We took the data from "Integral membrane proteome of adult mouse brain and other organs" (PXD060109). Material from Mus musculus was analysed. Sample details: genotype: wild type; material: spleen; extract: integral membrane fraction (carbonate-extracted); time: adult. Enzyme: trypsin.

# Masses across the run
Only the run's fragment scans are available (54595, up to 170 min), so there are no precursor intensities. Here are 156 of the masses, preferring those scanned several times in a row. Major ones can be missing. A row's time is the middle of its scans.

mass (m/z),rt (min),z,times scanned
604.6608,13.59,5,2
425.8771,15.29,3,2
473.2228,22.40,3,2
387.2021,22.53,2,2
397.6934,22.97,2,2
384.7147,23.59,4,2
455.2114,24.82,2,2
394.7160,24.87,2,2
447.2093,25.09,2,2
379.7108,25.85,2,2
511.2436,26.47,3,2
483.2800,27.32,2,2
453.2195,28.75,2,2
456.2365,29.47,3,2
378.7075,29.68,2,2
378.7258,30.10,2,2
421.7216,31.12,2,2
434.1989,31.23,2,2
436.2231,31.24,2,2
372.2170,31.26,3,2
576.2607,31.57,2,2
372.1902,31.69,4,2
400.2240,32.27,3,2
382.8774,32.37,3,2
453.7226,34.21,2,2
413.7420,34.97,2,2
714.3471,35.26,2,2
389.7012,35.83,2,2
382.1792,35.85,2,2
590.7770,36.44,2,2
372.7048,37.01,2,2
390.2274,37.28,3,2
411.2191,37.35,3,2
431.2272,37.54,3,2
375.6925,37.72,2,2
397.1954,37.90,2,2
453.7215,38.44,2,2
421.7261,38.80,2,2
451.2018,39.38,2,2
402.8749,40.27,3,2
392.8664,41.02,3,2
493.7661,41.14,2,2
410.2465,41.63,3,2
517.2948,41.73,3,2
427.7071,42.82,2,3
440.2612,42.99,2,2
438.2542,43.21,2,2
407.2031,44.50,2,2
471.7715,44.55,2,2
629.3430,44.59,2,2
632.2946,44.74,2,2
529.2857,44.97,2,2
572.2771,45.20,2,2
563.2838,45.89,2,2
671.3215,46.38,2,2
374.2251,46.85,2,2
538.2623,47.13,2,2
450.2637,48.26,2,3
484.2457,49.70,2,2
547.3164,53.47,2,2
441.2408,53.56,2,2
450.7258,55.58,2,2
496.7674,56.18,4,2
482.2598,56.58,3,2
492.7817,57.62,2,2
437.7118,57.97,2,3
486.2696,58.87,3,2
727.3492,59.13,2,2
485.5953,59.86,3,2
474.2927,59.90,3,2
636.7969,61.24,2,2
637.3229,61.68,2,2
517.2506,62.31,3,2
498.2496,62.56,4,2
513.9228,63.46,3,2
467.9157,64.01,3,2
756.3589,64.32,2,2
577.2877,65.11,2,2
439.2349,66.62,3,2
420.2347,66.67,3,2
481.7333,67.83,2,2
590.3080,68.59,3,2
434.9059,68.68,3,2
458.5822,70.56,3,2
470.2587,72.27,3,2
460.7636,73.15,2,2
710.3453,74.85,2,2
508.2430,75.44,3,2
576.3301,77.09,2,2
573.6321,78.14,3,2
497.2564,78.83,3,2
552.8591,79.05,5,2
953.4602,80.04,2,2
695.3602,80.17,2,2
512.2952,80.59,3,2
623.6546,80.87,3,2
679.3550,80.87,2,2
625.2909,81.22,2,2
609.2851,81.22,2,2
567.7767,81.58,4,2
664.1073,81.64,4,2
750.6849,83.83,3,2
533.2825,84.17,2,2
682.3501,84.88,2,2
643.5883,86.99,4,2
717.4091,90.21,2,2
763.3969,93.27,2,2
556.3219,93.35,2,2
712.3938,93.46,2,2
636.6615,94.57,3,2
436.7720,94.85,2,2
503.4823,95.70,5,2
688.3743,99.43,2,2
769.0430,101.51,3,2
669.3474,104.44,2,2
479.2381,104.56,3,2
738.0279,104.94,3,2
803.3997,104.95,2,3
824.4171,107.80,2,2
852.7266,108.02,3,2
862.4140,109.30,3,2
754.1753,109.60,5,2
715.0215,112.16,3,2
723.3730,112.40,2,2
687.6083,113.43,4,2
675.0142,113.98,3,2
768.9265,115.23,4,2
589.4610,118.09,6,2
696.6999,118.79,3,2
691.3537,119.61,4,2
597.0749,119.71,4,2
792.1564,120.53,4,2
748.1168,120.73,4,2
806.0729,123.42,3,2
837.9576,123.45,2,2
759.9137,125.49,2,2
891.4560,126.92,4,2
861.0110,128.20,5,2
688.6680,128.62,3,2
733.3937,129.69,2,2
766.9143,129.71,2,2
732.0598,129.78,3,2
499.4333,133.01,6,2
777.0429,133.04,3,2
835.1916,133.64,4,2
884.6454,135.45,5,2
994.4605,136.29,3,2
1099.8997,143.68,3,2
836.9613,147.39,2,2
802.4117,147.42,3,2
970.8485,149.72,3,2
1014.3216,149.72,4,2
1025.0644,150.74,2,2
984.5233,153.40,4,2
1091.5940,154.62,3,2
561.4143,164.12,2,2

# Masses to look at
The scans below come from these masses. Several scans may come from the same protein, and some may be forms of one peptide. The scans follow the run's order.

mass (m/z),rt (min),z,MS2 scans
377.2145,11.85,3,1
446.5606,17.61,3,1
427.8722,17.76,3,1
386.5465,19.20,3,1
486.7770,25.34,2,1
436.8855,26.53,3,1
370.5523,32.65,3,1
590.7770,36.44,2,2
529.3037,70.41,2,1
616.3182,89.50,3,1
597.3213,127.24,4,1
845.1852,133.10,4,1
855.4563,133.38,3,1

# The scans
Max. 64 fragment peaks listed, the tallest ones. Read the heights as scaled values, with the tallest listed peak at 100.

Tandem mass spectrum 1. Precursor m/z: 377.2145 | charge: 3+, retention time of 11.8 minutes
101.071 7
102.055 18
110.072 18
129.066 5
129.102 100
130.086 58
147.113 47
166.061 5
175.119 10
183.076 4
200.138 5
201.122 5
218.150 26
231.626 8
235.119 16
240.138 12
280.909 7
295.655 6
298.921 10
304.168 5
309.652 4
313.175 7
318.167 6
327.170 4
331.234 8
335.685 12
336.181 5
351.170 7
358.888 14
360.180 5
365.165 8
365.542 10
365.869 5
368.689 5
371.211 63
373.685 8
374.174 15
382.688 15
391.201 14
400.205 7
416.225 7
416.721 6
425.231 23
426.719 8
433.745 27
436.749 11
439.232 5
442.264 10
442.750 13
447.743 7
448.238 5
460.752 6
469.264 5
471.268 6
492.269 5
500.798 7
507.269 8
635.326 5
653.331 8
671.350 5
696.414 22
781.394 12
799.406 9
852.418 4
What each peak is: 147.113: y1, 218.150: y2, 331.234: y3, 436.749: y7(2+), 500.798: y8(2+), 671.350: b5, 336.181: b5(2+), 799.406: b6, 400.205: b6(2+), 492.269: b8(2+), 129.102: y1-H2O, 130.086: y1-NH3, 200.138: y2-H2O, 201.122: y2-NH3, 442.264: y4-NH3, 240.138: b2-H2O, 653.331: b5-H2O, 327.170: b5-H2O(2+), 781.394: b6-H2O, 391.201: b6-H2O(2+), 447.743: b7-H2O(2+), 448.238: b7-NH3(2+), 102.055: a1, 371.211: prec-H2O(3+), 101.071: Q immonium
Best match: EKRQEQIAK, secure
From: Small ribosomal subunit protein eS6 (Rps6, P62754)

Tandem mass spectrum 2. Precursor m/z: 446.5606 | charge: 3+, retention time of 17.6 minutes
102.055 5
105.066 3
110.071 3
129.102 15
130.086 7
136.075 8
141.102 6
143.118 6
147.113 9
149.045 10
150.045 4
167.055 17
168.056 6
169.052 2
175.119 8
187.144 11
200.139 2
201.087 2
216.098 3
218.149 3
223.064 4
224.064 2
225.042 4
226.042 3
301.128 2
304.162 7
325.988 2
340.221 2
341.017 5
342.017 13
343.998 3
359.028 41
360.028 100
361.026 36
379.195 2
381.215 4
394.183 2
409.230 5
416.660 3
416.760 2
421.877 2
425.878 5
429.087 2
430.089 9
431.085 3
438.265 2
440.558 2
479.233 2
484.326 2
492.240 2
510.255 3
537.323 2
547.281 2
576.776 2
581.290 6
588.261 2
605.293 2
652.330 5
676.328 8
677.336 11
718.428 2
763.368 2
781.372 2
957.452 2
What each peak is: 147.113: y1, 218.149: y2, 381.215: y3, 510.255: y4, 581.290: y5, 652.330: y6, 781.372: y7, 605.293: y10(2+), 379.195: b6(2+), 479.233: b8(2+), 129.102: y1-H2O, 130.086: y1-NH3, 200.139: y2-H2O, 492.240: y4-H2O, 763.368: y7-H2O, 440.558: prec-H2O(3+), 102.055: E immonium, 136.075: Y immonium
Best match: KNK(+57.02)EEAAEYAK, outside chance / KNKE(+57.02)EAAEYAK, outside chance
From: Small ribosomal subunit protein eS6 (Rps6, P62754), if the peptide is right

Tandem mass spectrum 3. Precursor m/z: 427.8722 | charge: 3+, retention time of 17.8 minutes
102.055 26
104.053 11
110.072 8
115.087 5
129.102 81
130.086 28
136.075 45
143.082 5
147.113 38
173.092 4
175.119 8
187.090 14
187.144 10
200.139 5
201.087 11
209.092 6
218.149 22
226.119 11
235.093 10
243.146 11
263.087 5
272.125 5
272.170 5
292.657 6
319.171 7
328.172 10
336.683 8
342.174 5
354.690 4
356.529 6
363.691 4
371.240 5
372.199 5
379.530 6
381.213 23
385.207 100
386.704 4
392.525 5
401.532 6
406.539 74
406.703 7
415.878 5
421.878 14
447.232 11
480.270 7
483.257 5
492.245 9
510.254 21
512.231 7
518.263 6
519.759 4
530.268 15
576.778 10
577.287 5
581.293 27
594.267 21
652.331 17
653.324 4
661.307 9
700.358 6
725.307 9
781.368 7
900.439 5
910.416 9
What each peak is: 147.113: y1, 218.149: y2, 381.213: y3, 510.254: y4, 581.293: y5, 652.331: y6, 781.368: y7, 910.416: y8, 519.759: y9(2+), 576.778: y10(2+), 129.102: y1-H2O, 130.086: y1-NH3, 200.139: y2-H2O, 492.245: y4-H2O, 102.055: a1, 272.125: internal-EAA, 136.075: Y immonium
Best match: ENKEEAAEYAK, probable
From: a variant or close relative of Small ribosomal subunit protein eS6 (Rps6, P62754)
Probable second peptide in the scan: MMM(+15.99)QSGR/2 at m/z 428.68, with 175.119: y1, 263.087: b2, 319.171: y3, 447.232: y4, 594.267: y5, 725.307: y6

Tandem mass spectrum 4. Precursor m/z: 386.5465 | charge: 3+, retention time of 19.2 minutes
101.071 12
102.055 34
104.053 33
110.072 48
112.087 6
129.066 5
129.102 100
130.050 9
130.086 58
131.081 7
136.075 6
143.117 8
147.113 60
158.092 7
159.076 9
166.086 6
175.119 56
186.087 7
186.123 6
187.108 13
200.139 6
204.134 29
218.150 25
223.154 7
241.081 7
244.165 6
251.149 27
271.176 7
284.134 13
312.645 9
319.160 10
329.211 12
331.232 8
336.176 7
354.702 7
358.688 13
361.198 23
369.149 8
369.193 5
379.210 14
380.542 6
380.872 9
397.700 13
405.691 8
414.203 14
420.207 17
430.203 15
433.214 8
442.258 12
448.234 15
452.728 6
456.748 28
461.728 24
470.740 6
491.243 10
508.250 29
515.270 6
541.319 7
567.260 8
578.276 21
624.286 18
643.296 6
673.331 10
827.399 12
What each peak is: none made
Best match: no reliable match

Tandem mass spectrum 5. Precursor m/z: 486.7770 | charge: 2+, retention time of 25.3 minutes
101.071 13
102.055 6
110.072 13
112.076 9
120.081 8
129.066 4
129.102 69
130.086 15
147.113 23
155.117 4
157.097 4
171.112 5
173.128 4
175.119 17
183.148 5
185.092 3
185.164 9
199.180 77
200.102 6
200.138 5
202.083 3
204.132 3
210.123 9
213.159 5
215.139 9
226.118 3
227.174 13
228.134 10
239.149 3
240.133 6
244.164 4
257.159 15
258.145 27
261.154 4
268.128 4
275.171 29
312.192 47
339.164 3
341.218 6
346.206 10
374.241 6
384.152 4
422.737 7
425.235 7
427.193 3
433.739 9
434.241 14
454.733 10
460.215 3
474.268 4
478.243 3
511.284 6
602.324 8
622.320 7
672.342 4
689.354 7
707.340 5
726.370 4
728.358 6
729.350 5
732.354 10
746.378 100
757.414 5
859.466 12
What each peak is: 147.113: y1, 275.171: y2, 346.206: y3, 474.268: y4, 602.324: y6, 689.354: y7, 746.378: y8, 859.466: y9, 227.174: b2, 129.102: y1-H2O, 130.086: y1-NH3, 257.159: y2-H2O, 258.145: y2-NH3, 672.342: y7-NH3, 728.358: y8-H2O, 729.350: y8-NH3, 199.180: a2, 129.066: internal-GA, 171.112: internal-IG, 200.102: internal-AQ, 202.083: internal-GSG, 101.071: Q immonium
Best match: IIGSGAQAQK, secure
From: Lymphotoxin-beta (Ltb, P41155)

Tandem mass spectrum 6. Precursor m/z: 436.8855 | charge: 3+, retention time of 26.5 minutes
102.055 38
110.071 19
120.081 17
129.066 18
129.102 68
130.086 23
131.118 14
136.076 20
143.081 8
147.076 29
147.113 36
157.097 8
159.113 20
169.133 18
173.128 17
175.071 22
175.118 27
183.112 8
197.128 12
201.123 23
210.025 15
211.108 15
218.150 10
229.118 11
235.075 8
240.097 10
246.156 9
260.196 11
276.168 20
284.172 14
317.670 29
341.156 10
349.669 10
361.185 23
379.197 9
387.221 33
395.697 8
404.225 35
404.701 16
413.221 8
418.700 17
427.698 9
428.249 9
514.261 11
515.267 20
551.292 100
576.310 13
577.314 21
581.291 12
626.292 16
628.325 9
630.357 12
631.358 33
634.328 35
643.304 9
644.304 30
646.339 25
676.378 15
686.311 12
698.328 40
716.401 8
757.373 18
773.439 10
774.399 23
What each peak is: 147.113: y1, 218.150: y2, 581.291: y5, 136.076: b2(2+), 130.086: y1-NH3, 201.123: y2-NH3, 634.328: y6-H2O, 317.670: y6-H2O(2+), 129.102: a1, 102.055: E immonium
Best match: K(+27.99)NKEEAAEYAK, outside chance / (+27.99)-KNKEEAAEYAK, outside chance
From: Small ribosomal subunit protein eS6 (Rps6, P62754), if the peptide is right

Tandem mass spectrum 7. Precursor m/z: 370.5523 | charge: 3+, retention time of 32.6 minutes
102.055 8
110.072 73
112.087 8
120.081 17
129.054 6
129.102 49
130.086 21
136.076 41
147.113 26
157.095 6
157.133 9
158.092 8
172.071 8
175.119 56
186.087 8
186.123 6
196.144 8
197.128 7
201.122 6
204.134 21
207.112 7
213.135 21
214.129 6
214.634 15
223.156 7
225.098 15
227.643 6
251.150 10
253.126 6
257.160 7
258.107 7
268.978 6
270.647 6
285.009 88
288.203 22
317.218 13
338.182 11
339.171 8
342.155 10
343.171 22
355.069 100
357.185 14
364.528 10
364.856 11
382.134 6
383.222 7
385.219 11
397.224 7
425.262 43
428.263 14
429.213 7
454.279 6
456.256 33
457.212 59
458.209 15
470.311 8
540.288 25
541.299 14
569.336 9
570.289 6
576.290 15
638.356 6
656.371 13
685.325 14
What each peak is: 147.113: y1, 204.134: y2, 317.218: y3, 454.279: y4, 227.643: y4(2+), 541.299: y5, 357.185: b3, 456.256: b4, 569.336: b5, 656.371: b6, 397.224: b7(2+), 129.102: y1-H2O, 130.086: y1-NH3, 186.123: y2-H2O, 339.171: b3-H2O, 638.356: b6-H2O, 428.263: a4, 338.182: internal-ISH, 385.219: internal-REV, 102.055: E immonium, 110.072: H immonium, 112.087: R-NH3 immonium
Best match: AREVISHIGK, secure
From: Syntaxin-18 (Stx18, Q8VDS8)

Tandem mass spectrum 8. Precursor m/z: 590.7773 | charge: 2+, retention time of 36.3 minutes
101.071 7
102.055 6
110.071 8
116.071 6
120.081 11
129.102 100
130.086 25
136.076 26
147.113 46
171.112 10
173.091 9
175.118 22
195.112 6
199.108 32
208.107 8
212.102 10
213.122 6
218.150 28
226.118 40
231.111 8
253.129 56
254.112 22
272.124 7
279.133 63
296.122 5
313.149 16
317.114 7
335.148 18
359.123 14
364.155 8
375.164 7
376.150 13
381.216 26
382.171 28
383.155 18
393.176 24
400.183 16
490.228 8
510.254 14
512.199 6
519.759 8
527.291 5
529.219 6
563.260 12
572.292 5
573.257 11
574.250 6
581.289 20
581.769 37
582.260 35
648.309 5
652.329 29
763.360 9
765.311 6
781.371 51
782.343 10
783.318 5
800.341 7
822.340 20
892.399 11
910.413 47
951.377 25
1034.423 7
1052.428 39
Compared with scan 3, the neutral mass is about 101.05 Da lighter. The peaks in common include that scan's y2, y3, y4, y5, y6, y7, y8 and y9(2+).
What each peak is: 147.113: y1, 218.150: y2, 381.216: y3, 510.254: y4, 581.289: y5, 652.329: y6, 781.371: y7, 910.413: y8, 519.759: y9(2+), 400.183: b3, 529.219: b4, 800.341: b7, 129.102: y1-H2O, 130.086: y1-NH3, 763.360: y7-H2O, 892.399: y8-H2O, 253.129: b2-H2O, 254.112: b2-NH3, 382.171: b3-H2O, 383.155: b3-NH3, 512.199: b4-NH3, 783.318: b7-NH3, 581.769: prec-H2O(2+), 582.260: prec-NH3(2+), 272.124: internal-EAA, 102.055: E immonium, 136.076: Y immonium
Best match: (+27.99)-NKEEAAEYAK, probable
From: Small ribosomal subunit protein eS6 (Rps6, P62754)

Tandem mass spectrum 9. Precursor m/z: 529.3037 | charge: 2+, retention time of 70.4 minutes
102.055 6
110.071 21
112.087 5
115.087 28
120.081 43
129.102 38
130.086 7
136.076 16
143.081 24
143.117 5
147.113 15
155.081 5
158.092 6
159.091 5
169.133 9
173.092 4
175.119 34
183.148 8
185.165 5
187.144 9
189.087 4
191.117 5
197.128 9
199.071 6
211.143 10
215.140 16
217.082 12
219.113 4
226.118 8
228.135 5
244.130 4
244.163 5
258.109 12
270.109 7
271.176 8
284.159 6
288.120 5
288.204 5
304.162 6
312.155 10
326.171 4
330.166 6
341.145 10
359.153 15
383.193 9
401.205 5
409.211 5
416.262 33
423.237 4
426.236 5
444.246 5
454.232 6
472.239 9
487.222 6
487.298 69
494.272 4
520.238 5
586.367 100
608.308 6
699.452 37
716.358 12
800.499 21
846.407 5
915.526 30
What each peak is: 175.119: y1, 288.204: y2, 416.262: y4, 487.298: y5, 586.367: y6, 699.452: y7, 800.499: y8, 915.526: y9, 143.081: b2, 258.109: b3, 359.153: b4, 472.239: b5, 158.092: y1-NH3, 271.176: y2-NH3, 341.145: b4-H2O, 454.232: b5-H2O, 115.087: a2, 444.246: a5, 187.144: internal-TL-CO, 189.087: internal-DT-CO, 197.128: internal-TL-H2O, 199.071: internal-DT-H2O, 215.140: internal-TL, 217.082: internal-DT, 228.135: internal-VAG, 270.109: internal-ADT-H2O, 288.120: internal-ADT, 312.155: internal-DTL-H2O, 330.166: internal-DTL, 401.205: internal-ADTL, 112.087: R-NH3 immonium
Best match: AADTLVAGAIR, secure
From: AarF domain containing kinase 5 (Adck5, E9PUK2)

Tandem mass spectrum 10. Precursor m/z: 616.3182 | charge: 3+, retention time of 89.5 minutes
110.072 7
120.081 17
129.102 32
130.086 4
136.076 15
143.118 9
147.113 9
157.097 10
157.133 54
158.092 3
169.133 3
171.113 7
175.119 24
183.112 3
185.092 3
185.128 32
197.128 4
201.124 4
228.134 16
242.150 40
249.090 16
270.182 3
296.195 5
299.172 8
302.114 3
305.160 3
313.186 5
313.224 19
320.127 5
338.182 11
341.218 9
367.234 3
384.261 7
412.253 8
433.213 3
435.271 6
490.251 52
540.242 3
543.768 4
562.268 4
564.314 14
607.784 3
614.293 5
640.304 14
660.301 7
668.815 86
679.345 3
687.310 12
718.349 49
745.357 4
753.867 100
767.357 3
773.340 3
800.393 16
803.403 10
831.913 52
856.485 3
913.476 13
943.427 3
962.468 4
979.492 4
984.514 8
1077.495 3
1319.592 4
What each peak is: 175.119: y1, 435.271: y3, 564.314: y4, 679.345: y5, 979.492: y8, 490.251: y8(2+), 640.304: y12(2+), 668.815: y13(2+), 718.349: y14(2+), 753.867: y15(2+), 803.403: y16(2+), 831.913: y17(2+), 185.128: b2, 242.150: b3, 341.218: b4, 412.253: b5, 158.092: y1-NH3, 305.160: y2-NH3, 962.468: y8-NH3, 1077.495: y9-NH3, 1319.592: y13-NH3, 660.301: y13-NH3(2+), 745.357: y15-NH3(2+), 157.133: a2, 313.224: a4, 384.261: a5, 129.102: internal-GV-CO, 143.118: internal-LG-CO, 157.097: internal-GV, 171.113: internal-LG, 228.134: internal-GVA, 270.182: internal-LGV, 120.081: F immonium
Best match: ALGVAVGGGADGSRDELFR, secure
From: Syntaxin-18 (Stx18, Q8VDS8)
Probable second peptide in the scan: M(+15.99)TAIIFSDYR/2 at m/z 616.80, with 249.090: b2, 320.127: b3, 338.182: y2, 433.213: b4, 540.242: y4, 687.310: y5, 800.393: y6, 913.476: y7, 984.514: y8

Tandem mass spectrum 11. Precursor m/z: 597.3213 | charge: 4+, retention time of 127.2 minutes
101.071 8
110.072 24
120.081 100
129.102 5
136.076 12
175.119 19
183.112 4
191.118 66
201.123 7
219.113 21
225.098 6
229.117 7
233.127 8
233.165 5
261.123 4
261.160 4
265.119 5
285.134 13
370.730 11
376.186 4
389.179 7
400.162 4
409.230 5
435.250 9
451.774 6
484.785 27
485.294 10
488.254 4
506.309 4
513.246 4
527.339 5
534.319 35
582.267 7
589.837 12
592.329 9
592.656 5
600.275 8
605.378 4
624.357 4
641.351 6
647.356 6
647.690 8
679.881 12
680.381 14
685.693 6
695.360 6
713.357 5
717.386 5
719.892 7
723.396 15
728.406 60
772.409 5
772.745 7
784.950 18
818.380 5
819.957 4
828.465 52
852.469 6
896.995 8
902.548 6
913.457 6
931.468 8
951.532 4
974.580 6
What each peak is: 175.119: y1, 527.339: y4, 370.730: y6(2+), 435.250: y7(2+), 484.785: y8(2+), 534.319: y9(2+), 679.881: y11(2+), 728.406: y12(2+), 784.950: y13(2+), 828.465: y14(2+), 896.995: y15(2+), 647.356: y16(3+), 685.693: y17(3+), 723.396: y18(3+), 772.409: y19(3+), 219.113: b2, 818.380: b7, 931.468: b8, 624.357: y5-NH3, 852.469: y7-NH3, 951.532: y8-NH3, 589.837: y10-NH3(2+), 719.892: y12-NH3(2+), 819.957: y14-NH3(2+), 913.457: b8-H2O, 191.118: a2, 183.112: internal-SL-H2O, 201.123: internal-SL, 225.098: internal-HS, 229.117: internal-LD, 233.127: internal-PY-CO, 233.165: internal-FL-CO, 261.123: internal-PY, 261.160: internal-FL, 285.134: internal-FH, 376.186: internal-FLD, 389.179: internal-PYQ, 400.162: internal-DFH, 513.246: internal-LDFH, 101.071: Q immonium, 110.072: H immonium, 120.081: F immonium, 136.076: Y immonium, 647.690: y16(3+) 13C, 680.381: y11(2+) 13C, 772.745: y19(3+) 13C
Best match: AFLDFHSLPYQVVEVNPVRR, secure
From: Prostaglandin E synthase 2 (Ptges2, Q8BWM0)

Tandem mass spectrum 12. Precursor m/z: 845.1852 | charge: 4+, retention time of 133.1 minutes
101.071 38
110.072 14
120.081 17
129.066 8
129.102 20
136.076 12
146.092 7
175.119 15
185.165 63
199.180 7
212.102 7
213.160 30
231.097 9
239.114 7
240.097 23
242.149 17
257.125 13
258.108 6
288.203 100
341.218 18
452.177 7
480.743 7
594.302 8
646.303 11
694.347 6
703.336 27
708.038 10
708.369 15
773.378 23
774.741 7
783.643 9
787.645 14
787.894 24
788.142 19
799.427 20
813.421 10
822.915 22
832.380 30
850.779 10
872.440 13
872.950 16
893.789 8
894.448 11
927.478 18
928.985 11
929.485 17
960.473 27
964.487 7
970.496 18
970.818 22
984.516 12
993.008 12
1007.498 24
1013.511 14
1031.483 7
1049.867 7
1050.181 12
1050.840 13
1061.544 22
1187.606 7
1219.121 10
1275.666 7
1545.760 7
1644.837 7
What each peak is: 175.119: y1, 288.203: y2, 646.303: y5, 703.336: y6, 832.380: y7, 960.473: y8, 480.743: y8(2+), 1187.606: y10, 594.302: y10(2+), 1545.760: y14, 773.378: y14(2+), 1644.837: y15, 822.915: y15(2+), 872.440: y16(2+), 928.985: y17(2+), 993.008: y18(2+), 1061.544: y19(2+), 708.038: y19(3+), 774.741: y21(3+), 1219.121: y22(2+), 1275.666: y23(2+), 850.779: y23(3+), 893.789: y24(3+), 927.478: y25(3+), 970.496: y26(3+), 213.160: b2, 341.218: b3, 984.516: y18-NH3(2+), 185.165: a2, 129.066: internal-GA, 231.097: internal-ET, 240.097: internal-QE-H2O, 242.149: internal-LQ, 257.125: internal-QQ, 258.108: internal-QE, 101.071: Q immonium, 110.072: H immonium, 708.369: y19(3+) 13C, 929.485: y17(2+) 13C
Best match: VLQQETEIDSIHQLVVGATENIKEGNEDIR, secure
From: Syntaxin-18 (Stx18, Q8VDS8)

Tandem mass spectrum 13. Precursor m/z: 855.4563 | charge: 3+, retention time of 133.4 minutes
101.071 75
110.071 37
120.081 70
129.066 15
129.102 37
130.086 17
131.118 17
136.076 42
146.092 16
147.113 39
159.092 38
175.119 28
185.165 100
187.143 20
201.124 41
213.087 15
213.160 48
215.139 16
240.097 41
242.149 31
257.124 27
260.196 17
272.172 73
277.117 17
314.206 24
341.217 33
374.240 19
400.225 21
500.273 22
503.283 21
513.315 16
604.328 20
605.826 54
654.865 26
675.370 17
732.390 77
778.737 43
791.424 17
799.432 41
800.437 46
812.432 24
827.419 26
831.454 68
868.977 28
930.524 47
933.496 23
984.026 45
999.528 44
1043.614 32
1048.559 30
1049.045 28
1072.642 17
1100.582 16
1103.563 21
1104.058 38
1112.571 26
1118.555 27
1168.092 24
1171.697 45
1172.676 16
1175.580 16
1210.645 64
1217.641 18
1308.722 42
Compared with scan 12, this peptide measures about 813.36 Da lighter. Recurring here: scan 12's b2 and b3. Moved by the same mass, divided by the ion's charge: that scan's y8 to 147.113 (y1 here), y10 to 374.240 (y3 here), y14 to 732.390 (y7 here), y15 to 831.454 (y8 here), y19(2+) to 654.865 (y12(2+) here).
What each peak is: 147.113: y1, 260.196: y2, 374.240: y3, 503.283: y4, 604.328: y5, 675.370: y6, 732.390: y7, 831.454: y8, 930.524: y9, 1043.614: y10, 1308.722: y12, 654.865: y12(2+), 812.432: y15(2+), 868.977: y16(2+), 933.496: y17(2+), 984.026: y18(2+), 1048.559: y19(2+), 1112.571: y20(2+), 213.160: b2, 341.217: b3, 129.102: y1-H2O, 130.086: y1-NH3, 1103.563: y20-H2O(2+), 1104.058: y20-NH3(2+), 1168.092: y21-NH3(2+), 185.165: a2, 129.066: internal-GA, 201.124: internal-SI, 242.149: internal-LQ, 257.124: internal-QQ, 101.071: Q immonium, 110.071: H immonium
Best match: VLQQETEIDSIHQLVVGATENIK, secure
From: Syntaxin-18 (Stx18, Q8VDS8)

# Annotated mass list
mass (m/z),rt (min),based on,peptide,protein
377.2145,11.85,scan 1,EKRQEQIAK,Rps6
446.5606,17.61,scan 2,KNK(+57.02)EEAAEYAK (only a guess),"Rps6, if the peptide is right"
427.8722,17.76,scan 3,ENKEEAAEYAK,a variant or close relative of Rps6
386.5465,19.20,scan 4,unknown,-
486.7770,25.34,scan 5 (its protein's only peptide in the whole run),IIGSGAQAQK,Ltb (rests on one peptide)
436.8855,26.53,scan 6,K(+27.99)NKEEAAEYAK (only a guess),"Rps6, if the peptide is right"
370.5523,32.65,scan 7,AREVISHIGK,Stx18
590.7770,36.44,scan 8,(+27.99)-NKEEAAEYAK,Rps6
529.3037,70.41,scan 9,AADTLVAGAIR,Adck5
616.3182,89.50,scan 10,ALGVAVGGGADGSRDELFR,Stx18
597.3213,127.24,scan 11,AFLDFHSLPYQVVEVNPVRR,Ptges2
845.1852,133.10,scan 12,VLQQETEIDSIHQLVVGATENIKEGNEDIR,Stx18
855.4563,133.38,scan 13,VLQQETEIDSIHQLVVGATENIK,Stx18

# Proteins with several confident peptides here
- Scans 1, 3 and 8: 3 peptides of Small ribosomal subunit protein eS6 (Rps6, P62754) or of its close relatives. Scans 2 and 6 may belong here too.
- Scans 7, 10, 12 and 13: 4 peptides of Syntaxin-18 (Stx18, Q8VDS8). These scans cover residues 22-40, 53-62 and 273-302 of its 334 residues.